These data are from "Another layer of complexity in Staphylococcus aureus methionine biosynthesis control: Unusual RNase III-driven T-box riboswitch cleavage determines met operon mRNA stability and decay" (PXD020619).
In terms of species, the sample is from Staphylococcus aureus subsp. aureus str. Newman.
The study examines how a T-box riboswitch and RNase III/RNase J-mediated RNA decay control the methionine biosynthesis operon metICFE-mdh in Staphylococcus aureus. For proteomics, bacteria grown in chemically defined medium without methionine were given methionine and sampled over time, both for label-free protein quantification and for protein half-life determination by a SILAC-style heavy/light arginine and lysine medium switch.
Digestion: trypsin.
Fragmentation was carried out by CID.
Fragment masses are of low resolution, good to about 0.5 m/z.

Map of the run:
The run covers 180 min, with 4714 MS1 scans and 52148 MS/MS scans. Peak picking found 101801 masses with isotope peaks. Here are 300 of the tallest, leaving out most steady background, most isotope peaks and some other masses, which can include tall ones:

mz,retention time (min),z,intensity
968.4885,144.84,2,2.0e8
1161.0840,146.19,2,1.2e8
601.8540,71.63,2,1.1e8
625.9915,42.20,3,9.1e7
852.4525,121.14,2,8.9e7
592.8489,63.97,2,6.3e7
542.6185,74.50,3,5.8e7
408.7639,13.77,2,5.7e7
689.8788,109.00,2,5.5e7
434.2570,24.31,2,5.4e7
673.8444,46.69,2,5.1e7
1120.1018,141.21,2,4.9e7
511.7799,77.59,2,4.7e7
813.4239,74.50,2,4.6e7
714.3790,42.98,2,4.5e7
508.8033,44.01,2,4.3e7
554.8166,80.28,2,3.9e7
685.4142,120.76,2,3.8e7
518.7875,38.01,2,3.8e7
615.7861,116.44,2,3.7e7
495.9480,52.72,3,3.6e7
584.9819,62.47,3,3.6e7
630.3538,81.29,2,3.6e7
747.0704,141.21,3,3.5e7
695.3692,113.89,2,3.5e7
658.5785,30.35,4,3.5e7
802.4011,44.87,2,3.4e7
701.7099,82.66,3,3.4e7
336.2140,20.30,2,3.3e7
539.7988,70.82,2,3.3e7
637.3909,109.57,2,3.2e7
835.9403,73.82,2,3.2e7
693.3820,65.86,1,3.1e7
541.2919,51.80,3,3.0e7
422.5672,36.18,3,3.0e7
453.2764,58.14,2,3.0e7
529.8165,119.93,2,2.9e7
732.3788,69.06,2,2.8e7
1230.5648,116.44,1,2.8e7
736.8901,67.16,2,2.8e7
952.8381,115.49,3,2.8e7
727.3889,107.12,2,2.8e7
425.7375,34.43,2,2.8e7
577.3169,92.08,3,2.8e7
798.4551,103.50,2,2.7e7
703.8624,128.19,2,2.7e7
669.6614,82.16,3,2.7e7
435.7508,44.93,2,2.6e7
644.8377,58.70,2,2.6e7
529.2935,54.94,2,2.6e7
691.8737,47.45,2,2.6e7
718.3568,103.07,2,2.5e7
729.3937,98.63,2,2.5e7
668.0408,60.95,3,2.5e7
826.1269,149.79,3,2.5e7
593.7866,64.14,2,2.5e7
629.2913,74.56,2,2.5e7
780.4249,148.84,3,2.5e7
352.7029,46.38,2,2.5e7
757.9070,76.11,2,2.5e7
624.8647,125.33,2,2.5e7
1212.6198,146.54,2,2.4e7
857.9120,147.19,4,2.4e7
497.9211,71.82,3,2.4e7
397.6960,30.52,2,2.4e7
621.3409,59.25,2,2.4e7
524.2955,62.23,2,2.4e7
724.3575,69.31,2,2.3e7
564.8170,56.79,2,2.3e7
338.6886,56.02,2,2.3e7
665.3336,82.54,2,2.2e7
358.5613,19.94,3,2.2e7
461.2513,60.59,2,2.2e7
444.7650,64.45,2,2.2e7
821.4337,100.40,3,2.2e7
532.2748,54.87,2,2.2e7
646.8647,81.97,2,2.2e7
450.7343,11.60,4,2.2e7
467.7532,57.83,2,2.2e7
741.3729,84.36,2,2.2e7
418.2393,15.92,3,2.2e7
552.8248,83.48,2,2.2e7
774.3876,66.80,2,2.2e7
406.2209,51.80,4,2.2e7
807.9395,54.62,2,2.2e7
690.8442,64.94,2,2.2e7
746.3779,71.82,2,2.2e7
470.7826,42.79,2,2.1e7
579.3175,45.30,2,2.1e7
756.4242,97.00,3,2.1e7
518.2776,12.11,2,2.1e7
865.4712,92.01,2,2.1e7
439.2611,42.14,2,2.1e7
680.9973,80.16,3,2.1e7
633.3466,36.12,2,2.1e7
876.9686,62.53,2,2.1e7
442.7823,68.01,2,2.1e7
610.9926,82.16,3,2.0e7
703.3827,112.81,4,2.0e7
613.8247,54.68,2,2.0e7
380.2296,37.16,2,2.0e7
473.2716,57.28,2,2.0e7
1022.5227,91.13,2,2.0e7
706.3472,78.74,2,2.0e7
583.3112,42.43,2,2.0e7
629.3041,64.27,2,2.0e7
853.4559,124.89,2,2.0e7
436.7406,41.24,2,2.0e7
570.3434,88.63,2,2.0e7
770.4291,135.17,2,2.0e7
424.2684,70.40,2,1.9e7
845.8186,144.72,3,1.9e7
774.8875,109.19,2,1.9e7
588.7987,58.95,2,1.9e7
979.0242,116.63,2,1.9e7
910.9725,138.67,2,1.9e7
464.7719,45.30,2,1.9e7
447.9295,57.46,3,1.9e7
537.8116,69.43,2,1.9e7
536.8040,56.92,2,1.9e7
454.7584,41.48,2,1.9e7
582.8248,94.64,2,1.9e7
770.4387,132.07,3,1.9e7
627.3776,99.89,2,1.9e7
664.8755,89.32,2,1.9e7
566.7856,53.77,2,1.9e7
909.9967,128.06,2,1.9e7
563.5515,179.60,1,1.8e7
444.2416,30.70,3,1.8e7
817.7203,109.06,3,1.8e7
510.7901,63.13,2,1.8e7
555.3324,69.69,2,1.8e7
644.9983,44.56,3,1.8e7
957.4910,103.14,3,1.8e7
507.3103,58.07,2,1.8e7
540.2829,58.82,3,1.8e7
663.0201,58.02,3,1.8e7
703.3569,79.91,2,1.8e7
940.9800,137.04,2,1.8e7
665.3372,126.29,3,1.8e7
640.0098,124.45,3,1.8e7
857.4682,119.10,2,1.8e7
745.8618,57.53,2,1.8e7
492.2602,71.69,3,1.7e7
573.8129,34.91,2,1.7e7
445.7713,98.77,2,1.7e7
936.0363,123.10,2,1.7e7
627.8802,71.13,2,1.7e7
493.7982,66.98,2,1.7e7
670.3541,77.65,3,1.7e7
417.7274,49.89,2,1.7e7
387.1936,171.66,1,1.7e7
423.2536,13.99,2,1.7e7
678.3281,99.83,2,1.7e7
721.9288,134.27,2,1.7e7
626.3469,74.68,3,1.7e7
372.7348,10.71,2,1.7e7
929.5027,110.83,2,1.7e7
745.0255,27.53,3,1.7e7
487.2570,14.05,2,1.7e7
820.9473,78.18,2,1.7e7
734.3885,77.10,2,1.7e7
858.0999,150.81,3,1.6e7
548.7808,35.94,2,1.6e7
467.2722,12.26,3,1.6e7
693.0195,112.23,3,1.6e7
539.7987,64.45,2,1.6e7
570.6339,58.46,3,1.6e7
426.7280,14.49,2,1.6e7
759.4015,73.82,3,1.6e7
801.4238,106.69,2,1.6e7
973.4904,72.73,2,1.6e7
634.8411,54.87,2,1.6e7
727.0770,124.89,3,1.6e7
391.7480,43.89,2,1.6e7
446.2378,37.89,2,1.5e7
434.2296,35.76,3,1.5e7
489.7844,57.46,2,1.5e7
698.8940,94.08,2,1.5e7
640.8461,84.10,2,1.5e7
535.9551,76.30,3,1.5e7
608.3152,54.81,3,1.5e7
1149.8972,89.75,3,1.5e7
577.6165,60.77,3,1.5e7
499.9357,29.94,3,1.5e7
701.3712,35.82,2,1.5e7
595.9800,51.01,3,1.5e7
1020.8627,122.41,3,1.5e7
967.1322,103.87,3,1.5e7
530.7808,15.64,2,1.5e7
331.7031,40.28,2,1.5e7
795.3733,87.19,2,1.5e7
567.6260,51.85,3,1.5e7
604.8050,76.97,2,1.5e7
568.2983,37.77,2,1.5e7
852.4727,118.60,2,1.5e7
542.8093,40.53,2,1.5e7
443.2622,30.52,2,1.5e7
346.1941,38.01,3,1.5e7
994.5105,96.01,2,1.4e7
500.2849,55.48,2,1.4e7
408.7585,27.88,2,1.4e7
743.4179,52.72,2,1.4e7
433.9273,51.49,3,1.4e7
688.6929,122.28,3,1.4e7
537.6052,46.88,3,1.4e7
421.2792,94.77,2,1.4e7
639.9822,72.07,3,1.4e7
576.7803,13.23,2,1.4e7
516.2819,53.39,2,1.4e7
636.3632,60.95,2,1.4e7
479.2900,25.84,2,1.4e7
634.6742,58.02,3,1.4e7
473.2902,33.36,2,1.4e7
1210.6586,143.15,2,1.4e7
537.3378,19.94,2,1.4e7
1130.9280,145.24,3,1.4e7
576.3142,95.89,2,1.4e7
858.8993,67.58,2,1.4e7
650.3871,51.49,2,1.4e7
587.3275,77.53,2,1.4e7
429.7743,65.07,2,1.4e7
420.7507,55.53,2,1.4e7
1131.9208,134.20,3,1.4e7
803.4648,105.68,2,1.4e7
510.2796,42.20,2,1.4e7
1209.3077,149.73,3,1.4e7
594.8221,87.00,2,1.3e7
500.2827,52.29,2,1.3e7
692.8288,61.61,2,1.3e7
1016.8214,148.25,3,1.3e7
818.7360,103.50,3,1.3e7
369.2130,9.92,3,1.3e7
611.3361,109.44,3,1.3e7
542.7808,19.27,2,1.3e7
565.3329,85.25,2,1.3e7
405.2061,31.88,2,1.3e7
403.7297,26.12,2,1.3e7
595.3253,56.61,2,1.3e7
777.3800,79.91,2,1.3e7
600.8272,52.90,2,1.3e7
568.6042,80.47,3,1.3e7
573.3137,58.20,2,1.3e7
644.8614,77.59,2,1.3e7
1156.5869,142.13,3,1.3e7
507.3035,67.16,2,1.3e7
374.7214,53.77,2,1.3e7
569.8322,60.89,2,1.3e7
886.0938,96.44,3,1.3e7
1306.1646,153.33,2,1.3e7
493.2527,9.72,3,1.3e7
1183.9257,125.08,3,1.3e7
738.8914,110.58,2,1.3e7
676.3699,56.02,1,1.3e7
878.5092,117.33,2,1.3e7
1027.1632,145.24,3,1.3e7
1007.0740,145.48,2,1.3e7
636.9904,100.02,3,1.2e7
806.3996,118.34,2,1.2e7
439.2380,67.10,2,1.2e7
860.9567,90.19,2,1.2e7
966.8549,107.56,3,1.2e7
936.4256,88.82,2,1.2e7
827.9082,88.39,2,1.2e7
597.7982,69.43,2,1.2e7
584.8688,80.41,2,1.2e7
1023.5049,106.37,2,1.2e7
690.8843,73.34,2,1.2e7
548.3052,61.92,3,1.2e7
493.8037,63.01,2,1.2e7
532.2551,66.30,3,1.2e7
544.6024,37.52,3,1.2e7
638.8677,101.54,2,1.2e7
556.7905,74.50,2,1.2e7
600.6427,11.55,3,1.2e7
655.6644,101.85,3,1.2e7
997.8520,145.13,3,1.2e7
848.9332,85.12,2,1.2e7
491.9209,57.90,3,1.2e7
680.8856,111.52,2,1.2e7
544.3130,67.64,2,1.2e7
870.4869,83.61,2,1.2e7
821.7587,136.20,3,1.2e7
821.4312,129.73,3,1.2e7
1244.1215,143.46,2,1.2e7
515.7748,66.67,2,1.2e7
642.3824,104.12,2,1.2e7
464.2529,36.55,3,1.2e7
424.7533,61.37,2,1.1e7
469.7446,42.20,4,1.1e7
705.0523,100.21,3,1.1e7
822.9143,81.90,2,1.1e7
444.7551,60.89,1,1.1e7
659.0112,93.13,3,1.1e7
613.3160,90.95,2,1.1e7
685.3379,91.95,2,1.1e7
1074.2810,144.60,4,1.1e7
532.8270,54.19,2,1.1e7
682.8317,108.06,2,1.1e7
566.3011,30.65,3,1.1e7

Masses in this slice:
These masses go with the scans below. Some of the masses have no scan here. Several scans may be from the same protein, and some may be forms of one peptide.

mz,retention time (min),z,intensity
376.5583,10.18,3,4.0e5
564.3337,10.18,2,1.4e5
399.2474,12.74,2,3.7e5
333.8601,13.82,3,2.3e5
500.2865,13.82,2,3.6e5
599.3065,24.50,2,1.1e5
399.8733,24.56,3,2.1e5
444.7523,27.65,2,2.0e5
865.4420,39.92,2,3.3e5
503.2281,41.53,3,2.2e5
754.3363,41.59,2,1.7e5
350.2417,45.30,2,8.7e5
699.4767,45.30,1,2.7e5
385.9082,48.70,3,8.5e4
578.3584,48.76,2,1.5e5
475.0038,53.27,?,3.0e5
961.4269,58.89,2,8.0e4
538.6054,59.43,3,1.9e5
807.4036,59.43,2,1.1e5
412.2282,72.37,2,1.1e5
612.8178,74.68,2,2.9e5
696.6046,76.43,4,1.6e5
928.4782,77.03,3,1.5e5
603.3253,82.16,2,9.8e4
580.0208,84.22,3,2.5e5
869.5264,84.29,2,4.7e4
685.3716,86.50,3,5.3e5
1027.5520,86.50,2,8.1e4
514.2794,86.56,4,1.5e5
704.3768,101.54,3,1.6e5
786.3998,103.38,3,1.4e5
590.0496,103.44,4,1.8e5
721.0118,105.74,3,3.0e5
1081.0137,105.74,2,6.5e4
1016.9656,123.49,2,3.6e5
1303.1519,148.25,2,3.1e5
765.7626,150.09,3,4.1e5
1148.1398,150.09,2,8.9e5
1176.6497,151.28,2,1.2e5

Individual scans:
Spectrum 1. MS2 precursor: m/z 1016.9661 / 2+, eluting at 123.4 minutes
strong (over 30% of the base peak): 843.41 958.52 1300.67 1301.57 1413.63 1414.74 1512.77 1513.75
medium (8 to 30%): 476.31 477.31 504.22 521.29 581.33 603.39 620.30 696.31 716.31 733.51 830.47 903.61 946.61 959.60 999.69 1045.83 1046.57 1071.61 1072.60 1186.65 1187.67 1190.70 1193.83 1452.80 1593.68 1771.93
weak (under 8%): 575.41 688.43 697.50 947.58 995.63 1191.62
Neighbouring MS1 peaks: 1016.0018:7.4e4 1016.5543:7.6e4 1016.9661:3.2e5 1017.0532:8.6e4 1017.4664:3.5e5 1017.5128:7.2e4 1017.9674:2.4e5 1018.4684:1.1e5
Assignments: 504.22: b5-NH3+, 521.29: b5+, 581.33: y5+, 603.39: b6-NH3+, 620.30: b6+, 696.31: y6+, 697.50: y6+ iso1, 733.51: b7+, 830.47: b8-NH3+, 843.41: y7+, 958.52: y8+, 959.60: y8+ iso1, 1071.61: y9+, 1072.60: y9+ iso1, 1186.65: y10+, 1187.67: y10+ iso1, 1190.70: b11+, 1191.62: b11+ iso1, 1300.67: y11+, 1301.57: y11+ iso1, 1413.63: y12+, 1414.74: y12+ iso1, 1452.80: b13+, 1512.77: y13+, 1513.75: y13+ iso1, 1771.93: b16+
Sequences that fit:
1. YGSNVVLNDIDFDFGDSR [high, 99%]
Source protein: ABC transporter ATP-binding protein (NWMN_1867, A0A0H3K9G3)

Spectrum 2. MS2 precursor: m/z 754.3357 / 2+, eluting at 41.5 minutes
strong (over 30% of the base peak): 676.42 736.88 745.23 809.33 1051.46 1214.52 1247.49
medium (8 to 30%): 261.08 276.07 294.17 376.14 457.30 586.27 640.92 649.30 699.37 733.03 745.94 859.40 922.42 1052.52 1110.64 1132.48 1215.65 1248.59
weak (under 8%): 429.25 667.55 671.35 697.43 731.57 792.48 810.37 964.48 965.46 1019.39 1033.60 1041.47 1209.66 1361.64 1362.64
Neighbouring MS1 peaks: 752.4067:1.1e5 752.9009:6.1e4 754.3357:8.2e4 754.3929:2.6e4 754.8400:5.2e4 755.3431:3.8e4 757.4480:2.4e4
Assignments: 261.08: y2+, 276.07: b3-H2O+, 294.17: b3+, 376.14: y3+, 429.25: a4+, 457.30: b4+, 586.27: b5+, 649.30: y5+, 671.35: a6+, 676.42: y10++, 699.37: b6+, 745.23: prec-H2O++, 809.33: y6+, 810.37: y6+ iso1, 859.40: b7+, 922.42: y7+, 1019.39: b8+, 1051.46: y8+, 1052.52: y8+ iso1, 1132.48: b9+, 1214.52: y9+, 1215.65: y9+ iso1, 1247.49: b10+, 1248.59: b10+ iso1, 1361.64: b11+, 1362.64: b11+ iso1
Sequences that fit:
1. GVHYEIC[Carbamidomethyl]C[Carbamidomethyl]IDNK [high, 99%]
Source protein: Spermidine/putrescine import ATP-binding protein PotA (potA, Q99V03)

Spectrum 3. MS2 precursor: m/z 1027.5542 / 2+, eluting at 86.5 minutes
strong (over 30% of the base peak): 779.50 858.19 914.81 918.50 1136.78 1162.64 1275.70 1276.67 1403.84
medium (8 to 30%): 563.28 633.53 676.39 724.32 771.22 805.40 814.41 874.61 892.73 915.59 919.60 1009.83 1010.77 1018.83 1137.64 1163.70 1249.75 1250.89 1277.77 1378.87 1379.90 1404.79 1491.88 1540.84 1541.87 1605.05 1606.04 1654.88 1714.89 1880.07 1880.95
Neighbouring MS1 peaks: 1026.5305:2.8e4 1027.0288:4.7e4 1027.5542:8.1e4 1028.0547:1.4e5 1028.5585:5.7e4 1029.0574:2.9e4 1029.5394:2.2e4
Assignments: 563.28: y4+, 633.53: b6-H2O+, 676.39: y5+, 771.22: y12++, 779.50: b7+, 805.40: y6+, 814.41: y13++, 858.19: y14++, 874.61: b8-H2O+, 892.73: b8+, 914.81: y15++, 918.50: y7+, 919.60: y7+ iso1, 1018.83: prec-H2O++, 1136.78: b10+, 1137.64: b10+ iso1, 1162.64: y9+, 1163.70: y9+ iso1, 1249.75: b11+, 1275.70: y10+, 1276.67: y10+ iso1, 1378.87: b12+, 1379.90: b12+ iso1, 1403.84: y11+, 1404.79: y11+ iso1, 1491.88: b13+, 1540.84: y12+, 1541.87: y12+ iso1, 1605.05: b14+, 1606.04: b14+ iso1, 1714.89: y14+, 1880.07: b16+, 1880.95: b16+ iso1
Sequences that fit:
1. ILISSHKLEDIELIC[Carbamidomethyl]DR [high, 99%]
Source protein: ABC transporter ATP-binding protein (NWMN_1867, A0A0H3K9G3)

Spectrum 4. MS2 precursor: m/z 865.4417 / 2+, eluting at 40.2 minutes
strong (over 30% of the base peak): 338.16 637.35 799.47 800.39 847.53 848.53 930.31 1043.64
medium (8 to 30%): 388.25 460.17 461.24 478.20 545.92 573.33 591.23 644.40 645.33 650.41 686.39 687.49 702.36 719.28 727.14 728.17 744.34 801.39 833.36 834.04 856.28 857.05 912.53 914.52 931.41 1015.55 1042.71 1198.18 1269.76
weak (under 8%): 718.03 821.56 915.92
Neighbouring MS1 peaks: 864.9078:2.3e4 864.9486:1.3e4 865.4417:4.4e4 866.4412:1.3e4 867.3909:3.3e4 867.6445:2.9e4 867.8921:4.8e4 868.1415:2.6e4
Assignments: 460.17: b4+, 573.33: b5+, 686.39: b6+, 799.47: b7+, 800.39: b7+ iso1, 856.28: prec-H2O++, 914.52: b8+, 1042.71: b9+
Sequences that fit:
1. SDEKILLDQMVSHSK [medium, 65%]
2. another sequence or form [very low, 35%]
Source protein: Uncharacterized protein (NCTC10702_03862, A0A380EN56), if the peptide is right

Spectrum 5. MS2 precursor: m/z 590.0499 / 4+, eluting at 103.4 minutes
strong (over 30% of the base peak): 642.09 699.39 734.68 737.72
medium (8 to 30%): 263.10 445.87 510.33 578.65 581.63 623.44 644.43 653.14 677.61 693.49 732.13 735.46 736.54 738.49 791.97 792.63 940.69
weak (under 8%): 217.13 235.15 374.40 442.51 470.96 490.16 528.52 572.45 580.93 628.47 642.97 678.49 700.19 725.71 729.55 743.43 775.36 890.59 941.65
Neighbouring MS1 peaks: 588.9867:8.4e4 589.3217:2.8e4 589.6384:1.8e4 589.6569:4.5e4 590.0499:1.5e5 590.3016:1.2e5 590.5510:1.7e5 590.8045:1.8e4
Assignments: 235.15: a2+, 263.10: b2+, 442.51: y7++, 445.87: b8++, 470.96: y8++, 510.33: y4+, 623.44: y5+, 642.09: y11++, 653.14: b12++, 677.61: y12++, 699.39: y19+++, 734.68: y13++, 736.54: y6+, 737.72: y20+++ or b14++, 775.36: b7+, 791.97: y14++, 890.59: b8+, 940.69: y8+, 941.65: y8+ iso1
Sequences that fit:
1. FDGKVDIDNADNIGFLIEHPK [high, 99%]
Source protein: ABC transporter ATP-binding protein (NWMN_1867, A0A0H3K9G3)

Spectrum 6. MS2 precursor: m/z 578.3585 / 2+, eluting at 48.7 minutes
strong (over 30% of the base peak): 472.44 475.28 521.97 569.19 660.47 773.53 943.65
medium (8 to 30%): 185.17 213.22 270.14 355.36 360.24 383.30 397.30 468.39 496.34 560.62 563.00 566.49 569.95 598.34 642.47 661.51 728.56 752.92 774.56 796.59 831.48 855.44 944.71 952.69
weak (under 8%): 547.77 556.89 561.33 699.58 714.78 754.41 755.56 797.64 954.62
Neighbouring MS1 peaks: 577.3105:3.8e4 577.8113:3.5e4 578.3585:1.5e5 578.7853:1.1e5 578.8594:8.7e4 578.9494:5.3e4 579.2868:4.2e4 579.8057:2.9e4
Assignments: 185.17: a2+, 213.22: b2+, 270.14: b3+, 355.36: a4+, 360.24: y4+, 383.30: b4+, 468.39: a5+, 472.44: y10++, 475.28: y5+, 496.34: b5+, 521.97: y11++, 569.19: prec-H2O++, 660.47: y7+, 661.51: y7+ iso1, 755.56: y8-H2O+, 773.53: y8+, 774.56: y8+ iso1, 796.59: b8+, 797.64: b8+ iso1, 943.65: y10+, 944.71: y10+ iso1, 952.69: b10+
Sequences that fit:
1. IVGLIGKN[Deamidated]GVGK [high, 99%]
Source protein: ABC transporter ATP-binding protein (NWMN_1867, A0A0H3K9G3)

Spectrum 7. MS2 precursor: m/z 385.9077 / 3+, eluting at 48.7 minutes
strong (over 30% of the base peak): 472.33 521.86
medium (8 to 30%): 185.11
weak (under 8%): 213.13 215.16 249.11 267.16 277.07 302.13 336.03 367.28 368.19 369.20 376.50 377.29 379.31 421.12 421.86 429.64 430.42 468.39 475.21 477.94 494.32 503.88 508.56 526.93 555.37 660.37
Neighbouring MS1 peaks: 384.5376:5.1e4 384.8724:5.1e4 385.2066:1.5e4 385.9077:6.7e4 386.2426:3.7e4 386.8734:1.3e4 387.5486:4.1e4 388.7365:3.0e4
The same neutral mass as scan 6, in a different charge state and at about the same time. Recurring here: scan 6's b2+, y10++ and y11++.
Assignments: 185.11: a2+, 213.13: b2+, 472.33: y10++, 521.86: y11++
Sequences that fit:
1. IVGLIGKN[Deamidated]GVGK [medium, 80%]
2. another sequence or form [very low, 20%]
Source protein: ABC transporter ATP-binding protein (NWMN_1867, A0A0H3K9G3), if the peptide is right

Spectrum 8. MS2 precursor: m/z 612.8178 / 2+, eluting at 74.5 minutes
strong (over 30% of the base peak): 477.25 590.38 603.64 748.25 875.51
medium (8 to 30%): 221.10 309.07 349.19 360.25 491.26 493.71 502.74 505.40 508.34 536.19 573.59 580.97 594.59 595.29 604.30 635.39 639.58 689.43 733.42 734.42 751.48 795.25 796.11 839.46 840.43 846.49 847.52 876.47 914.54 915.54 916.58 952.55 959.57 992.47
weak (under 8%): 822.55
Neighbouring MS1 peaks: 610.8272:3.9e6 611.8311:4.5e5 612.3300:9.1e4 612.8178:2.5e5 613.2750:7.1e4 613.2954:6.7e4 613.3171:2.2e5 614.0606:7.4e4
Assignments: 221.10: b2+, 349.19: y3+, 477.25: y4+, 502.74: y8++, 536.19: b4+, 590.38: y5+, 603.64: prec-H2O++, 635.39: b5+, 689.43: y6+, 748.25: b6+, 875.51: y7+, 959.57: b8-H2O+
Sequences that fit:
1. GYEWVIQTTK [high, 99%]
Source protein: Spermidine/putrescine import ATP-binding protein PotA (potA, Q99V03)

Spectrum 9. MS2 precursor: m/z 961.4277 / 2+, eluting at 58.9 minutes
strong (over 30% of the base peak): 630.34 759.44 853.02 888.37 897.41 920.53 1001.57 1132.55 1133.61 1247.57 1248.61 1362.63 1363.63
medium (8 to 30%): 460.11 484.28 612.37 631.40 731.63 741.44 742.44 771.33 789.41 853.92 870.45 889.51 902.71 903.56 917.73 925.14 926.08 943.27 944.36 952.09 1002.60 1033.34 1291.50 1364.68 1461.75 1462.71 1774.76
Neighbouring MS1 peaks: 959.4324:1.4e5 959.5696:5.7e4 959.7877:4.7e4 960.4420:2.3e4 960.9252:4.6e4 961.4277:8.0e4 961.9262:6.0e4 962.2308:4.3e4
Assignments: 460.11: b4+, 612.37: y5-H2O+, 630.34: y5+, 631.40: y5+ iso1, 731.63: y12++, 741.44: y6-H2O+, 742.44: y6-H2O+ iso1, 759.44: y6+, 771.33: b7-H2O+, 789.41: b7+, 853.02: y14++, 870.45: y7-H2O+, 888.37: y7+, 889.51: y7+ iso1, 917.73: y15++, 920.53: b8+, 952.09: prec-H2O++, 1001.57: y8+, 1002.60: y8+ iso1, 1033.34: b9+, 1132.55: y9+, 1133.61: y9+ iso1, 1247.57: y10+, 1248.61: y10+ iso1, 1291.50: b11+, 1362.63: y11+, 1363.63: y11+ iso1, 1461.75: y12+, 1462.71: y12+ iso1, 1774.76: b15+
Sequences that fit:
1. SENEVDDMIEEPEKEK isolated at M+1 [high, 99%]
Source protein: Uncharacterized protein (NWMN_0547, A0A0H3KEP4)

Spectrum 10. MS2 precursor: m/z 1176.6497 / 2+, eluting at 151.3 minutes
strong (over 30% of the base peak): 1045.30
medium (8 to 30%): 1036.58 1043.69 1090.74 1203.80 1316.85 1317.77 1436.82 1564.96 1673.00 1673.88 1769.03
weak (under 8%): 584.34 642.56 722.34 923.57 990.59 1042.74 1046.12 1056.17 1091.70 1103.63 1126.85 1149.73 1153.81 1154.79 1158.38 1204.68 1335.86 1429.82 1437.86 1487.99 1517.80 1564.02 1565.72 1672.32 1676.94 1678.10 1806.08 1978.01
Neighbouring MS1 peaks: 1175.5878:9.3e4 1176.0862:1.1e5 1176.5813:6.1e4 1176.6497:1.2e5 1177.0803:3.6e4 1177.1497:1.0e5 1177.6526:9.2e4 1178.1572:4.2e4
Assignments: 584.34: b5+, 923.57: b8+, 1036.58: b9+, 1056.17: y19++, 1090.74: y10+, 1091.70: y10+ iso1, 1149.73: b10+, 1203.80: y11+, 1204.68: y11+ iso1, 1316.85: y12+, 1317.77: y12+ iso1, 1429.82: y13+, 1769.03: y16+, 1978.01: b18+
Sequences that fit:
1. [Carbamidomethyl]-AIVNEPEILLLDESLSALDLK [very low, 35%]
2. another sequence or form [medium, 65%]
Source protein: Spermidine/putrescine import ATP-binding protein PotA (potA, Q99V03), if the peptide is right

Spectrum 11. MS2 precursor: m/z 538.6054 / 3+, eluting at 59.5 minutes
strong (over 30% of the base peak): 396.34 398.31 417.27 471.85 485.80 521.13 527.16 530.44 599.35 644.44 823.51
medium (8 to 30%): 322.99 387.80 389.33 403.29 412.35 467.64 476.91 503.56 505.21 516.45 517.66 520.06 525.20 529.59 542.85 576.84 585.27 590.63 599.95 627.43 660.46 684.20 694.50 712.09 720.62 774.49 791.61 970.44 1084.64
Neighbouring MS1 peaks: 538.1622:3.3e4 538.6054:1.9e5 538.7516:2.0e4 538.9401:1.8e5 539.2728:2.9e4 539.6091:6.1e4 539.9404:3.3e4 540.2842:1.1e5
Assignments: 322.99: y5++, 396.34: y6++, 403.29: b7-H2O++, 412.35: b7++, 417.27: y3+, 476.91: b8-H2O++, 485.80: b8++, 530.44: y4+, 542.85: b9++, 576.84: y9-H2O++, 590.63: b10-H2O++, 599.35: b10++, 627.43: y5-NH3+, 644.44: y5+, 660.46: b6+, 720.62: y11++ or b12++, 774.49: y6-NH3+, 791.61: y6+, 823.51: b7+, 970.44: b8+, 1084.64: b9+
Sequences that fit:
1. SSLRDTYFNINQR [high, 99%]
Source protein: ABC transporter ATP-binding protein (NWMN_1867, A0A0H3K9G3)

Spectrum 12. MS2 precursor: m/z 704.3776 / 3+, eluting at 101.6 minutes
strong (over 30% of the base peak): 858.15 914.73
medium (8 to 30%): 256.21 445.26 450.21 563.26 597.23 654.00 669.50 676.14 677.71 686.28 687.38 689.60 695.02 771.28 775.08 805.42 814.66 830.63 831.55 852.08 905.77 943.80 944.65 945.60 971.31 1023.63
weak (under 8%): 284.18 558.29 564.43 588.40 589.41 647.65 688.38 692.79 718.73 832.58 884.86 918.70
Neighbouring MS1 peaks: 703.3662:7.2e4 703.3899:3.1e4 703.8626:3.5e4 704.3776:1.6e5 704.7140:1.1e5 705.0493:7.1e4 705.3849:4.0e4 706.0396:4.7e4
Compared with scan 3, this peptide measures about 57.02 Da heavier. Recurring here: that scan's y4+, y5+, y6+, y7+, y12++, y13++, y14++ and y15++.
Assignments: 256.21: a2+, 284.18: b2+, 450.21: y3+, 563.26: y4+, 564.43: y4+ iso1, 588.40: b10-H2O++, 597.23: b10++, 654.00: b11++, 676.14: y5+, 718.73: b12++, 771.28: y12++, 775.08: b13++, 805.42: y6+, 814.66: y13++, 831.55: b14++, 858.15: y14++, 914.73: y15++, 918.70: y7+, 971.31: y16++
Sequences that fit:
1. [Carbamidomethyl]-ILISSHKLEDIELIC[Carbamidomethyl]DR [fairly high, 85%]
2. another sequence or form [very low, 15%]
Source protein: ABC transporter ATP-binding protein (NWMN_1867, A0A0H3K9G3)

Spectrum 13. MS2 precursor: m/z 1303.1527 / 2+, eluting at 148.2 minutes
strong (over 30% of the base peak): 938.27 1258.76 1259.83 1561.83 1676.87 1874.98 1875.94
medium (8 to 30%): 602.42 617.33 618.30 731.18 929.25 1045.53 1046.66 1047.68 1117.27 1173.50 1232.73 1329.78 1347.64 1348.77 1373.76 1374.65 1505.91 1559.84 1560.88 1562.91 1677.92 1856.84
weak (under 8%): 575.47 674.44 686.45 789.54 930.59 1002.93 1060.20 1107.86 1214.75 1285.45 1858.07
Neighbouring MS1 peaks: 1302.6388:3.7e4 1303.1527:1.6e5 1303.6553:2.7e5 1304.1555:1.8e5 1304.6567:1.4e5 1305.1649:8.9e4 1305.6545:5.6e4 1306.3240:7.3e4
Assignments: 575.47: y5+, 602.42: b5+, 674.44: y6+, 789.54: y7+, 929.25: y18-H2O++, 938.27: y18++, 1002.93: y19++, 1046.66: y10+, 1047.68: y10+ iso1, 1060.20: y20++, 1107.86: y21-H2O++, 1173.50: y22++, 1214.75: b11-H2O+, 1232.73: b11+, 1258.76: y12+, 1259.83: y12+ iso1, 1329.78: b12-H2O+, 1347.64: b12+, 1348.77: b12+ iso1, 1373.76: y13+, 1559.84: b14+, 1560.88: b14+ iso1, 1561.83: y15+, 1562.91: y15+ iso1, 1676.87: y16+, 1677.92: y16+ iso1, 1874.98: y18+, 1875.94: y18+ iso1
Sequences that fit:
1. FLILDEPTN[Deamidated]GMDPDGSIDVLTTIK [fairly high, 95%]
Source protein: ABC transporter ATP-binding protein (NWMN_1867, A0A0H3K9G3)

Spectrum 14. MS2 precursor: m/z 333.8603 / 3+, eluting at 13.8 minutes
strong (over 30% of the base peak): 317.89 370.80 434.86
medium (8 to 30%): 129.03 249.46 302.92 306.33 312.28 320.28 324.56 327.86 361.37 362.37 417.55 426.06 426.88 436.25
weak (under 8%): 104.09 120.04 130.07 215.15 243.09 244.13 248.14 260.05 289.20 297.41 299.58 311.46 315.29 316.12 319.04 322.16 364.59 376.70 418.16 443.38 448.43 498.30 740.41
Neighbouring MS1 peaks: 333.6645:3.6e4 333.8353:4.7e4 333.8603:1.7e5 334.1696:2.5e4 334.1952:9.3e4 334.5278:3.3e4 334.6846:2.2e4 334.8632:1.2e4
Assignments: 129.03: y1-H2O+, 248.14: y2+, 249.46: y4++, 260.05: b2+, 320.28: b5++, 327.86: prec-H2O+++, 361.37: y3+, 370.80: y6++, 376.70: b6++, 434.86: y7++, 498.30: y4+, 740.41: y6+
Sequences that fit:
1. MKLEHITK [high, 99%]
Source protein: ABC transporter ATP-binding protein (NWMN_1867, A0A0H3K9G3)

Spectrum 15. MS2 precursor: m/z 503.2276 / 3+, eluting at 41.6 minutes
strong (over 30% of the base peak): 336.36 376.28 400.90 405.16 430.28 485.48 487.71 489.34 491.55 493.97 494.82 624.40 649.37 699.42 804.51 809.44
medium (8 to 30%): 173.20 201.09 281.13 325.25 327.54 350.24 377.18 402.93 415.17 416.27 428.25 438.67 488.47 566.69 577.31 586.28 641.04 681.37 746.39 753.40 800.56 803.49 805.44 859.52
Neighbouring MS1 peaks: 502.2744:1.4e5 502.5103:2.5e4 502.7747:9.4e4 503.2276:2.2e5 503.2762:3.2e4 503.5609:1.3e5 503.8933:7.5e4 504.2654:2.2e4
Same neutral mass as scan 2, in a different charge state and at about the same time. The peaks in common include scan 2's b5+, b6+, b7+, y3+, y5+ and y6+.
Assignments: 325.25: y5++, 350.24: b6++, 376.28: y3+, 377.18: y3+ iso1, 405.16: y6++, 430.28: b7++, 489.34: y4+, 566.69: b9++, 586.28: b5+, 624.40: b10++, 649.37: y5+, 681.37: b11++ or b6-H2O+, 699.42: b6+, 809.44: y6+, 859.52: b7+
Sequences that fit:
1. GVHYEIC[Carbamidomethyl]C[Carbamidomethyl]IDNK [high, 99%]
Source protein: Spermidine/putrescine import ATP-binding protein PotA (potA, Q99V03)

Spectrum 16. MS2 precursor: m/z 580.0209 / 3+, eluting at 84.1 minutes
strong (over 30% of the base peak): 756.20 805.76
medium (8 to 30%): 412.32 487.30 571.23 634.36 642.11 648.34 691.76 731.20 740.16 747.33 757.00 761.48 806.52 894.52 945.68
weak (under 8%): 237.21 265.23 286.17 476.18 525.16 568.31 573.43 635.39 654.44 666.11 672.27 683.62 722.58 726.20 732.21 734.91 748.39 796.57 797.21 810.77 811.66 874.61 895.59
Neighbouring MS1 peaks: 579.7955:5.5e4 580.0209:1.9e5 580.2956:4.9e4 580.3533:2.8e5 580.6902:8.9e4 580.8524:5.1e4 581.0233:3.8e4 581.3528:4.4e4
Assignments: 573.43: y5+, 642.11: y11++, 683.62: b12++, 691.76: y12++, 731.20: b13-H2O++, 740.16: b13++, 756.20: y13++, 805.76: y14++
Sequences that fit:
1. KVEVVIRPEDISLIK [high, 99%]
Source protein: Spermidine/putrescine import ATP-binding protein PotA (potA, Q99V03)

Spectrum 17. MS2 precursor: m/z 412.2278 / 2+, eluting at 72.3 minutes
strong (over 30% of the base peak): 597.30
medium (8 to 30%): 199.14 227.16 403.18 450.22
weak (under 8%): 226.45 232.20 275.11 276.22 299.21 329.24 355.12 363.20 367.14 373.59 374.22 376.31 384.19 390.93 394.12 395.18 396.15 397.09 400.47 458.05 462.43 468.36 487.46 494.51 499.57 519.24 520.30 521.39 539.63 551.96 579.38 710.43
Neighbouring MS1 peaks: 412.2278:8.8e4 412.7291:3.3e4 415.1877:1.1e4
Assignments: 199.14: a2+, 227.16: b2+, 299.21: y5++, 363.20: y3+, 374.22: b3+, 403.18: prec-H2O++, 450.22: y4+, 597.30: y5+, 710.43: y6+
Sequences that fit:
1. LLFSMGR [high, 99%]
Source protein: Uncharacterized protein (NWMN_0547, A0A0H3KEP4)

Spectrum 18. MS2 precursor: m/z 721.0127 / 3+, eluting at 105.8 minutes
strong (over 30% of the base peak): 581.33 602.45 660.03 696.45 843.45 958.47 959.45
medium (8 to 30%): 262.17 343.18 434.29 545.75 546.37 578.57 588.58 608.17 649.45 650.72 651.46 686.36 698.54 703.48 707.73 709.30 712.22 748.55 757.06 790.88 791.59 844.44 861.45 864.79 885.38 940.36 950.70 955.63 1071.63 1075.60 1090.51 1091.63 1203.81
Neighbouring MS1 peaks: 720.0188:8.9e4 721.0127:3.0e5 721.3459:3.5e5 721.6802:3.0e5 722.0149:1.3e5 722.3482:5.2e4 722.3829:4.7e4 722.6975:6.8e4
Against scan 1, this peptide measures about 128.10 Da heavier. The peaks in common include that scan's y5+, y6+, y7+, y8+ and y9+. Shifted by that mass: scan 1's b5+ to 649.45 (b6+ here), b6+ to 748.55 (b7+ here), b7+ to 861.45 (b8+ here).
Assignments: 262.17: y2+, 434.29: y4+, 545.75: b10++, 581.33: y5+, 602.45: b11++, 649.45: b6+, 650.72: y11++ or b12-H2O++, 660.03: b12++, 696.45: y6+, 698.54: y12-H2O++, 707.73: y12++, 748.55: b7+, 757.06: y13++, 790.88: b14++, 843.45: y7+, 844.44: y7+ iso1, 861.45: b8+, 864.79: b15++, 940.36: y8-H2O+, 950.70: b17++, 958.47: y8+, 959.45: y8+ iso1, 1071.63: y9+, 1090.51: b10+, 1091.63: b10+ iso1, 1203.81: b11+
Sequences that fit:
1. KYGSNVVLNDIDFDFGDSR [high, 99%]
Source protein: ABC transporter ATP-binding protein (NWMN_1867, A0A0H3K9G3)

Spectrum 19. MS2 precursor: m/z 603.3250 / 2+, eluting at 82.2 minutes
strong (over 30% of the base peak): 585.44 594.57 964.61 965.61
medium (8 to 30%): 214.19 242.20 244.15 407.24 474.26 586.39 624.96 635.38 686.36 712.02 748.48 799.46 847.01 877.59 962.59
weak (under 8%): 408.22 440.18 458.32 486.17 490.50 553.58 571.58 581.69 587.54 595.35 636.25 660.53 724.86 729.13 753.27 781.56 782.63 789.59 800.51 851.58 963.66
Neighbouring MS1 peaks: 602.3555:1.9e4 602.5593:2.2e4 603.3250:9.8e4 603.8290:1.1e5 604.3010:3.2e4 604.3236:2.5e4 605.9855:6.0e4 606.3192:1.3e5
Assignments: 214.19: a2+, 242.20: b2+, 244.15: y2+, 407.24: y3+, 408.22: y3+ iso1, 440.18: b4-H2O+, 458.32: b4+, 594.57: prec-H2O++, 635.38: y5+, 686.36: b6+, 748.48: y6+, 781.56: b7-H2O+, 799.46: b7+, 800.51: b7+ iso1, 877.59: y7+, 962.59: b8+, 963.66: b8+ iso1, 964.61: y8+, 965.61: y8+ iso1
Sequences that fit:
1. [Carbamidomethyl]-ALSELDIYPK [low, 55%]
2. another sequence or form [low, 45%]
Source protein: ABC transporter ATP-binding protein (NWMN_1867, A0A0H3K9G3), if the peptide is right

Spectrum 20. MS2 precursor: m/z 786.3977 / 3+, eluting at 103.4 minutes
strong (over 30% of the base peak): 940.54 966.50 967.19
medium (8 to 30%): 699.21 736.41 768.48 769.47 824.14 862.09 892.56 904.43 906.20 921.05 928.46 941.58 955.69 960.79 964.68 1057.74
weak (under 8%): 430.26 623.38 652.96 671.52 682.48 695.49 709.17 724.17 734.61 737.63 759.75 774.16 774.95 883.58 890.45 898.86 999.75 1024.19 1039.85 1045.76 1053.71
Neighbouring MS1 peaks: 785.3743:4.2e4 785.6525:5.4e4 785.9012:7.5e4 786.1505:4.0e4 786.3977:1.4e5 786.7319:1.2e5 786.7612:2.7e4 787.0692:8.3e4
The same neutral mass as scan 5, in a different charge state and at about the same time. The peaks in common include scan 5's b8+, b12++, y5+, y6+, y8+, y13++ and y19+++.
Assignments: 430.26: b4-H2O+, 623.38: y5+, 652.96: b12++, 699.21: y19+++, 734.61: y13++, 736.41: y6+, 883.58: y7+, 890.45: b8+, 906.20: y16++, 940.54: y8+, 941.58: y8+ iso1, 955.69: y17++, 1053.71: y9+, 1057.74: b19++
Sequences that fit:
1. FDGKVDIDNADNIGFLIEHPK [high, 99%]
Source protein: ABC transporter ATP-binding protein (NWMN_1867, A0A0H3K9G3)

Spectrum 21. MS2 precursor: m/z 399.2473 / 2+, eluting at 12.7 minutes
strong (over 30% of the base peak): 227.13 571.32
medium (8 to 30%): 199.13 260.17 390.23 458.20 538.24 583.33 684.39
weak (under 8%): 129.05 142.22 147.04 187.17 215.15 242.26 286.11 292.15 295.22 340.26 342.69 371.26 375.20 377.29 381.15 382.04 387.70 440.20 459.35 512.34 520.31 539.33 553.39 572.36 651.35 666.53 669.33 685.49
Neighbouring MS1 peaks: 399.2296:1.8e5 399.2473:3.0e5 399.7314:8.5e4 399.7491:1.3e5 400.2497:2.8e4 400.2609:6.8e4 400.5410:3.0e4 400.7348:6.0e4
Assignments: 199.13: a2+, 227.13: b2+, 286.11: y5++, 340.26: b3+, 342.69: y6++, 371.26: y3+, 390.23: prec-H2O++, 458.20: y4+, 459.35: y4+ iso1, 553.39: y5-H2O+, 571.32: y5+, 572.36: y5+ iso1, 651.35: b6+, 684.39: y6+, 685.49: y6+ iso1
Sequences that fit:
1. ILISSHK [fairly high, 90%]
Source protein: ABC transporter ATP-binding protein (NWMN_1867, A0A0H3K9G3)

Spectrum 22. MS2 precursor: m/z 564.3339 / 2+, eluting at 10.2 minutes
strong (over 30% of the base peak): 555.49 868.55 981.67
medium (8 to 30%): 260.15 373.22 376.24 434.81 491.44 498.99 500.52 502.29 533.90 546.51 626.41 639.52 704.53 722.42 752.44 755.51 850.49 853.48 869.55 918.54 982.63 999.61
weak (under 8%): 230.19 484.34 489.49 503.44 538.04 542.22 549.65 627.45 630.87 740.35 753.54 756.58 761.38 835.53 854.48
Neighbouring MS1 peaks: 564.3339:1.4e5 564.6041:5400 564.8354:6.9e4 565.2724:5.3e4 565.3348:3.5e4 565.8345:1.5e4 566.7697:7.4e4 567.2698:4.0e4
Relative to scan 14, the neutral mass is about 128.09 Da heavier. The peaks in common include scan 14's b2+. Moved by the same mass, divided by the ion's charge: scan 14's y2+ to 376.24 (y3+ here), y3+ to 489.49 (y4+ here), y4+ to 626.41 (y5+ here), y6+ to 868.55 (y7+ here), y6++ to 434.81 (y7++ here).
Assignments: 260.15: b2+, 373.22: b3+, 376.24: y3+, 434.81: y7++, 484.34: b4-H2O+, 489.49: y4+, 491.44: b8++, 498.99: y8++, 502.29: b4+, 555.49: prec-H2O++, 626.41: y5+, 627.45: y5+ iso1, 752.44: b6+, 753.54: b6+ iso1, 755.51: y6+, 756.58: y6+ iso1, 835.53: b7-H2O+, 850.49: y7-H2O+, 853.48: b7+, 854.48: b7+ iso1, 868.55: y7+, 869.55: y7+ iso1, 981.67: b8+, 982.63: b8+ iso1
Sequences that fit:
1. MKLEHITKK [high, 99%]
Source protein: ABC transporter ATP-binding protein (NWMN_1867, A0A0H3K9G3)

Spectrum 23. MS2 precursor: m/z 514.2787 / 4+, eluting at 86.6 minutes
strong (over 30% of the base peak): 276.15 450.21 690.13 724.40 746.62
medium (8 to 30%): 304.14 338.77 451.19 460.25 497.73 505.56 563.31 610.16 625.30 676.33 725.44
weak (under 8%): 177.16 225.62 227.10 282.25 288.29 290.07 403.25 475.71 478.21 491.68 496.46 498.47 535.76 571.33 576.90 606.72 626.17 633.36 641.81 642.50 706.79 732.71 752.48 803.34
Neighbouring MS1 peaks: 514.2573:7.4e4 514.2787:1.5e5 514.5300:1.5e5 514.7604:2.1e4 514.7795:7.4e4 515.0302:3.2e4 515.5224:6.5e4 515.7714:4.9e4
Against scan 12, the neutral mass is about 57.03 Da lighter. The peaks in common include scan 12's y3+, y4+ and y5+. Moved by the same mass, divided by the ion's charge: scan 12's b2+ to 227.10, b11++ to 625.30, b12++ to 690.13, b13++ to 746.62.
Assignments: 225.62: y3++, 227.10: b2+, 282.25: y4++, 290.07: y2+, 338.77: y5++, 403.25: y6++, 450.21: y3+, 451.19: y3+ iso1, 563.31: y4+, 610.16: y15+++, 625.30: b11++, 633.36: b6-H2O+, 676.33: y5+, 690.13: b12++, 746.62: b13++
Sequences that fit:
1. ILISSHKLEDIELIC[Carbamidomethyl]DR [fairly high, 90%]
Source protein: ABC transporter ATP-binding protein (NWMN_1867, A0A0H3K9G3)

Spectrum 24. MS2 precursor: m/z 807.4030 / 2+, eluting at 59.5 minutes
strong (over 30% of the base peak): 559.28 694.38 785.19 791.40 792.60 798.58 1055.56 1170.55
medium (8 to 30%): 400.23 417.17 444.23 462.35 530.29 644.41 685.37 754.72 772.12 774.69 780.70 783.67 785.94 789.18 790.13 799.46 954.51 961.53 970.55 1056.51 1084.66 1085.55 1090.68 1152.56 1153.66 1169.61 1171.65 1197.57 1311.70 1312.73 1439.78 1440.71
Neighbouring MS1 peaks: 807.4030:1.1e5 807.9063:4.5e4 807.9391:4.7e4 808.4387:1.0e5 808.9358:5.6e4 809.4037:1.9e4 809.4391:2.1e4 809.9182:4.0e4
Same neutral mass as scan 11, in a different charge state and at about the same time. The peaks in common include that scan's b8+, b9+, y3+, y4+, y5+ and y6+.
Assignments: 400.23: y3-NH3+, 417.17: y3+, 444.23: b4+, 530.29: y4+, 559.28: b5+, 644.41: y5+, 791.40: y6+, 798.58: prec-H2O++, 954.51: y7+, 970.55: b8+, 1055.56: y8+, 1056.51: y8+ iso1, 1084.66: b9+, 1085.55: b9+ iso1, 1152.56: y9-H2O+, 1153.66: y9-H2O+ iso1, 1169.61: a10+, 1170.55: y9+, 1171.65: y9+ iso1, 1197.57: b10+, 1311.70: b11+, 1312.73: b11+ iso1, 1439.78: y11+, 1440.71: y11+ iso1
Sequences that fit:
1. SSLRDTYFNINQR [high, 99%]
Source protein: ABC transporter ATP-binding protein (NWMN_1867, A0A0H3K9G3)

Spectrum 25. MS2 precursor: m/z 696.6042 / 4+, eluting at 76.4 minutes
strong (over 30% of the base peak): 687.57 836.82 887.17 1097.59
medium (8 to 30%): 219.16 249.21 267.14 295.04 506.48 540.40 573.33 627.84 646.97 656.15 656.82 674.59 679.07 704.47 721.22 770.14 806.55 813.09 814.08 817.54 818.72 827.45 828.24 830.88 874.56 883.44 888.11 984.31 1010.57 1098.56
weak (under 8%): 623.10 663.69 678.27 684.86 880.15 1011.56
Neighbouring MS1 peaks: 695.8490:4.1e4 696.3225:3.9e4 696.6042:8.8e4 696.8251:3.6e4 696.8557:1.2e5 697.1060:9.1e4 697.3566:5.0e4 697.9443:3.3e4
Assignments: 249.21: a2+, 506.48: y9++, 573.33: y5+, 623.10: b10++, 663.69: y12++, 704.47: y6+, 721.22: y13++ or b12-H2O++, 813.09: y21+++, 817.54: y7+, 818.72: y7+ iso1, 827.45: y15++, 836.82: y22+++, 880.15: b23+++, 887.17: b15++, 984.31: b17++
Sequences that fit:
1. YLAEHFQLQNVDKADGHLMINAQK [high, 99%]
Source protein: ABC transporter ATP-binding protein (NWMN_1867, A0A0H3K9G3)

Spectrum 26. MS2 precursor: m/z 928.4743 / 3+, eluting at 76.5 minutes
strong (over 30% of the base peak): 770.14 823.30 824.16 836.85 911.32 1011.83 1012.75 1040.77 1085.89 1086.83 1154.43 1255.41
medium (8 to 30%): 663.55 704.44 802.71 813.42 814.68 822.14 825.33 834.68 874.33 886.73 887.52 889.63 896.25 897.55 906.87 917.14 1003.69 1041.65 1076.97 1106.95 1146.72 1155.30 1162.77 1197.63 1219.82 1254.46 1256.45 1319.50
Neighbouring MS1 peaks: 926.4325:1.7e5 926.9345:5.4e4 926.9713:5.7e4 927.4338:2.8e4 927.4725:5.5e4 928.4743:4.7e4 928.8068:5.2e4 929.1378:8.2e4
The same neutral mass as scan 25, at another charge and at about the same time. Recurring here: that scan's y6+, y12++ and y22+++.
Assignments: 663.55: y12++, 704.44: y6+, 770.14: y20+++ or y14++, 836.85: y22+++, 1011.83: y18++ or y9+, 1040.77: b18++, 1085.89: y19++, 1154.43: y20++, 1162.77: b20++, 1197.63: y11+, 1219.82: b21++, 1254.46: y22++, 1255.41: b22++, 1319.50: b23++
Sequences that fit:
1. YLAEHFQLQNVDKADGHLMINAQK [high, 99%]
Source protein: ABC transporter ATP-binding protein (NWMN_1867, A0A0H3K9G3)

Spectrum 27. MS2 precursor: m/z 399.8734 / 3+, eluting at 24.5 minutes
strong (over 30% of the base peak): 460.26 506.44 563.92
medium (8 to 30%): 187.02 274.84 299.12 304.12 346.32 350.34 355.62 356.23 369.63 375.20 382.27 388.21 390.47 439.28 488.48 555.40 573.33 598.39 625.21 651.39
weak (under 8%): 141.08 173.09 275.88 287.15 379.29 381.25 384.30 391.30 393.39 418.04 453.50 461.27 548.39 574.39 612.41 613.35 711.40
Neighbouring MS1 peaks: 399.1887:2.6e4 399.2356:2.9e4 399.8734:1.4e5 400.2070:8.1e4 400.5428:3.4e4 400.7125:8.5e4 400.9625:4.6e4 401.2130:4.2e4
Assignments: 187.02: b2+, 287.15: y5++, 304.12: b6-H2O++, 346.32: y3+, 369.63: b7++, 381.25: b4+, 460.26: y4+, 461.27: y4+ iso1, 506.44: y9++, 563.92: y10++, 573.33: y5+, 574.39: y5+ iso1, 625.21: b6+
Sequences that fit:
1. ADGHLMINAQK [high, 99%]
Source protein: ABC transporter ATP-binding protein (NWMN_1867, A0A0H3K9G3)

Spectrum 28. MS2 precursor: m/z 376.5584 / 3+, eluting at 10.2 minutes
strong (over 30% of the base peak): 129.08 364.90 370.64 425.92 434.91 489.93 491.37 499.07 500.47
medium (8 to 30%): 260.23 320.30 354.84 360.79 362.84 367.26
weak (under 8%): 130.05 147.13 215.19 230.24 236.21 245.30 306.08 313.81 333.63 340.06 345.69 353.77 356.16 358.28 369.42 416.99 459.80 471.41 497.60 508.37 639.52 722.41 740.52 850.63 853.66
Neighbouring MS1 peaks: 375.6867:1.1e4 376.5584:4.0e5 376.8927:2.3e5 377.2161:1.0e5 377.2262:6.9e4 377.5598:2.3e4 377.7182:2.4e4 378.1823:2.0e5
The same neutral mass as scan 22, at another charge and at about the same time. Recurring here: scan 22's b2+, b7+, b8++, y7++ and y8++.
Assignments: 129.08: y1-H2O+, 147.13: y1+, 245.30: y4++, 260.23: b2+, 313.81: y5++, 320.30: b5++, 358.28: y3-H2O+, 370.64: prec-H2O+++, 434.91: y7++, 471.41: y4-H2O+, 491.37: b8++, 499.07: y8++, 639.52: b5+, 850.63: y7-H2O+, 853.66: b7+
Sequences that fit:
1. MKLEHITKK [high, 99%]
Source protein: ABC transporter ATP-binding protein (NWMN_1867, A0A0H3K9G3)

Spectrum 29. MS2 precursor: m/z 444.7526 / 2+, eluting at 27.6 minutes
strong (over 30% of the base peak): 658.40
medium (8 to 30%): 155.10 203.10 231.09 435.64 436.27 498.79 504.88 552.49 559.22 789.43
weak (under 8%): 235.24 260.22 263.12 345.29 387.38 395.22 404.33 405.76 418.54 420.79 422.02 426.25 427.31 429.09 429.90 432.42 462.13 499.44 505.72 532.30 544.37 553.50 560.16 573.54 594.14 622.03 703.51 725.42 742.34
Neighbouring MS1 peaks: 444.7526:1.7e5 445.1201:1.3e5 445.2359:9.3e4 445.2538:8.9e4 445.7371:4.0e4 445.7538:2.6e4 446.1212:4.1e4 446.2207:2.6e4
Assignments: 203.10: a2+, 231.09: b2+, 260.22: y2+, 345.29: b3+, 395.22: y7++, 435.64: prec-H2O++, 544.37: y5+, 658.40: y6+, 725.42: b7-NH3+, 742.34: b7+, 789.43: y7+
Sequences that fit:
1. VMNGNIIK [high, 99%]
Source protein: ABC transporter ATP-binding protein (NWMN_1867, A0A0H3K9G3)

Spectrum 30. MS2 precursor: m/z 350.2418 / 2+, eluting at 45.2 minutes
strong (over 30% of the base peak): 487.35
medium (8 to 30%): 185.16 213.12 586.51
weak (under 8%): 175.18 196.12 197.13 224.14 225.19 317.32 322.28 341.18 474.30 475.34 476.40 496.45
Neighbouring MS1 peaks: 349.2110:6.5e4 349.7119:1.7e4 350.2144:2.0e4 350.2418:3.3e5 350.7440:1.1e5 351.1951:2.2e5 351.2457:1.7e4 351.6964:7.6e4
Against scan 6, this peptide measures about 456.23 Da lighter. Shared peaks include that scan's b2+ and b5+. Shifted by that mass: that scan's y8+ to 317.32 (y3+ here), y10+ to 487.35 (y5+ here).
Assignments: 185.16: a2+, 196.12: b2-NH3+, 213.12: b2+, 317.32: y3+, 487.35: y5+, 496.45: b5+, 586.51: y6+
Sequences that fit:
1. IVGLIGK [high, 98%]
Source protein: ABC transporter ATP-binding protein (NWMN_1867, A0A0H3K9G3)

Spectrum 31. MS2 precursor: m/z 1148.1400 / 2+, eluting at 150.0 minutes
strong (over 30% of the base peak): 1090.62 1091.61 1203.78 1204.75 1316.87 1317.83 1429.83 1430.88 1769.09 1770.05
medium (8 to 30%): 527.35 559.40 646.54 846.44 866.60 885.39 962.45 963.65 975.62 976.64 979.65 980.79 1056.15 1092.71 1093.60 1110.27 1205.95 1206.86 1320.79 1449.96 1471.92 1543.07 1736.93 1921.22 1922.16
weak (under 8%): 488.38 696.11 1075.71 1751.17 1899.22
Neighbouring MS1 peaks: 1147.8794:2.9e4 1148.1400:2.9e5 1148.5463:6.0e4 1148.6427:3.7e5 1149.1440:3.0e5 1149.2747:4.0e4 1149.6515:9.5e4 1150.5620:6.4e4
Assignments: 488.38: y4+, 527.35: b5+, 559.40: y5+, 646.54: y6+, 846.44: y8+, 866.60: b8+, 885.39: y16++, 975.62: y9+, 976.64: y9+ iso1, 979.65: b9+, 980.79: b9+ iso1, 1056.15: y19++, 1075.71: b10-NH3+, 1090.62: y10+, 1091.61: y10+ iso1, 1203.78: y11+, 1204.75: y11+ iso1, 1316.87: y12+, 1317.83: y12+ iso1, 1320.79: b12+, 1429.83: y13+, 1430.88: y13+ iso1, 1449.96: b13+, 1543.07: y14+, 1736.93: b16+, 1751.17: y16-H2O+, 1769.09: y16+, 1770.05: y16+ iso1, 1921.22: b18+, 1922.16: b18+ iso1
Sequences that fit:
1. AIVNEPEILLLDESLSALDLK [high, 99%]
Source protein: Spermidine/putrescine import ATP-binding protein PotA (potA, Q99V03)

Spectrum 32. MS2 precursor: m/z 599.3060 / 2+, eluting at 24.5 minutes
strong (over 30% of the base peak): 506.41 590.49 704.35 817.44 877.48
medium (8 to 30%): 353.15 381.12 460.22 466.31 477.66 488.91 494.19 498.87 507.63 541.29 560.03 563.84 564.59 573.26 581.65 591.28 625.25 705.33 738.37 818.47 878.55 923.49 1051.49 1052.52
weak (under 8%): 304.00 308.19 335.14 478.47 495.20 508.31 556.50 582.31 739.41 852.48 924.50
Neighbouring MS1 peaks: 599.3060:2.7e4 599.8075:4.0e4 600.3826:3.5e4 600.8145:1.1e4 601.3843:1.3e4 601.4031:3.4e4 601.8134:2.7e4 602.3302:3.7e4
The same neutral mass as scan 27, in a different charge state and at about the same time. The peaks in common include scan 27's b4+, b6+, y4+, y5+, y9++ and y10++.
Assignments: 353.15: a4+, 381.12: b4+, 460.22: y4+, 477.66: y8++, 494.19: b5+, 495.20: b5+ iso1, 506.41: y9++, 563.84: y10++, 573.26: y5+, 590.49: prec-H2O++, 625.25: b6+, 704.35: y6+, 705.33: y6+ iso1, 738.37: b7+, 739.41: b7+ iso1, 817.44: y7+, 818.47: y7+ iso1, 852.48: b8+, 923.49: b9+, 924.50: b9+ iso1, 1051.49: b10+, 1052.52: b10+ iso1
Sequences that fit:
1. ADGHLMINAQK [high, 99%]
Source protein: ABC transporter ATP-binding protein (NWMN_1867, A0A0H3K9G3)

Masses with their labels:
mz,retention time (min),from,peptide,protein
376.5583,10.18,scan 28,MKLEHITKK,ABC transporter ATP-binding protein (A0A0H3K9G3)
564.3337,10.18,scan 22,MKLEHITKK,ABC transporter ATP-binding protein (A0A0H3K9G3)
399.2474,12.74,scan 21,ILISSHK,ABC transporter ATP-binding protein (A0A0H3K9G3)
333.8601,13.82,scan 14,MKLEHITK,ABC transporter ATP-binding protein (A0A0H3K9G3)
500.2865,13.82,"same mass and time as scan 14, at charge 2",MKLEHITK,ABC transporter ATP-binding protein (A0A0H3K9G3)
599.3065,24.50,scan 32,ADGHLMINAQK,ABC transporter ATP-binding protein (A0A0H3K9G3)
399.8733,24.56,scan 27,ADGHLMINAQK,ABC transporter ATP-binding protein (A0A0H3K9G3)
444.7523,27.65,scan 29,VMNGNIIK,ABC transporter ATP-binding protein (A0A0H3K9G3)
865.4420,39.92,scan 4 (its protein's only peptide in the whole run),SDEKILLDQMVSHSK (uncertain),"Uncharacterized protein (A0A380EN56), if the peptide is right (rests on one peptide)"
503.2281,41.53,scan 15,GVHYEIC[Carbamidomethyl]C[Carbamidomethyl]IDNK,potA
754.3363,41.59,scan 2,GVHYEIC[Carbamidomethyl]C[Carbamidomethyl]IDNK,potA
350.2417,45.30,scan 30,IVGLIGK,ABC transporter ATP-binding protein (A0A0H3K9G3)
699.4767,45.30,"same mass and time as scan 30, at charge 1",IVGLIGK,ABC transporter ATP-binding protein (A0A0H3K9G3)
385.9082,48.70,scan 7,IVGLIGKN[Deamidated]GVGK (uncertain),"ABC transporter ATP-binding protein (A0A0H3K9G3), if the peptide is right"
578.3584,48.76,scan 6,IVGLIGKN[Deamidated]GVGK,ABC transporter ATP-binding protein (A0A0H3K9G3)
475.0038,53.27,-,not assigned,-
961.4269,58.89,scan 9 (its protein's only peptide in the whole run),SENEVDDMIEEPEKEK isolated at M+1,Uncharacterized protein (A0A0H3KEP4) (rests on one peptide)
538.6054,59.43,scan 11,SSLRDTYFNINQR,ABC transporter ATP-binding protein (A0A0H3K9G3)
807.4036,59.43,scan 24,SSLRDTYFNINQR,ABC transporter ATP-binding protein (A0A0H3K9G3)
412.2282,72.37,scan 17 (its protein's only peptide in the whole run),LLFSMGR,Uncharacterized protein (A0A0H3KEP4) (rests on one peptide)
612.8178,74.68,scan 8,GYEWVIQTTK,potA
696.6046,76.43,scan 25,YLAEHFQLQNVDKADGHLMINAQK,ABC transporter ATP-binding protein (A0A0H3K9G3)
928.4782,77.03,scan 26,YLAEHFQLQNVDKADGHLMINAQK,ABC transporter ATP-binding protein (A0A0H3K9G3)
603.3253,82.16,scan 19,[Carbamidomethyl]-ALSELDIYPK (uncertain),"ABC transporter ATP-binding protein (A0A0H3K9G3), if the peptide is right"
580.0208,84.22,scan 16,KVEVVIRPEDISLIK,potA
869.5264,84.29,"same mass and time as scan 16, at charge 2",KVEVVIRPEDISLIK,potA
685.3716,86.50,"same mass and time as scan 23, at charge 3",ILISSHKLEDIELIC[Carbamidomethyl]DR,ABC transporter ATP-binding protein (A0A0H3K9G3)
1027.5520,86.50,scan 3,ILISSHKLEDIELIC[Carbamidomethyl]DR,ABC transporter ATP-binding protein (A0A0H3K9G3)
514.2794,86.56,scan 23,ILISSHKLEDIELIC[Carbamidomethyl]DR,ABC transporter ATP-binding protein (A0A0H3K9G3)
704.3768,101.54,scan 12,[Carbamidomethyl]-ILISSHKLEDIELIC[Carbamidomethyl]DR,ABC transporter ATP-binding protein (A0A0H3K9G3)
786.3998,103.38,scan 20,FDGKVDIDNADNIGFLIEHPK,ABC transporter ATP-binding protein (A0A0H3K9G3)
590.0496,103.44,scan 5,FDGKVDIDNADNIGFLIEHPK,ABC transporter ATP-binding protein (A0A0H3K9G3)
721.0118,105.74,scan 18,KYGSNVVLNDIDFDFGDSR,ABC transporter ATP-binding protein (A0A0H3K9G3)
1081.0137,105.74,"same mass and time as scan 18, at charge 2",KYGSNVVLNDIDFDFGDSR,ABC transporter ATP-binding protein (A0A0H3K9G3)
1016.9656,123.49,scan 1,YGSNVVLNDIDFDFGDSR,ABC transporter ATP-binding protein (A0A0H3K9G3)
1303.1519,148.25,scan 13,FLILDEPTN[Deamidated]GMDPDGSIDVLTTIK,ABC transporter ATP-binding protein (A0A0H3K9G3)
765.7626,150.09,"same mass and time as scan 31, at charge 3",AIVNEPEILLLDESLSALDLK,potA
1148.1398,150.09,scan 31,AIVNEPEILLLDESLSALDLK,potA
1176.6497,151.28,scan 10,[Carbamidomethyl]-AIVNEPEILLLDESLSALDLK (only a guess),"potA, if the peptide is right"

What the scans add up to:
- Scans 1, 3, 5, 6, 11, 12, 13, 14, 18, 20, 21, 22, 23, 24, 25, 26, 27, 28, 29, 30 and 32: 14 peptides of ABC transporter ATP-binding protein (NWMN_1867, A0A0H3K9G3). These scans cover residues 1-39, 45-73, 140-163, 173-189, 228-251 and 275-287 of its 290 residues. Scans 7 and 19 may belong here too.
- Scans 2, 8, 15, 16 and 31: 4 peptides of Spermidine/putrescine import ATP-binding protein PotA (potA, Q99V03). These scans cover residues 148-168, 270-284 and 301-322 of its 364 residues. Scan 10 may belong here too.
- Scans 9 and 17: 2 peptides of Uncharacterized protein (NWMN_0547, A0A0H3KEP4). These scans cover residues 323-329 and 477-492 of its 494 residues.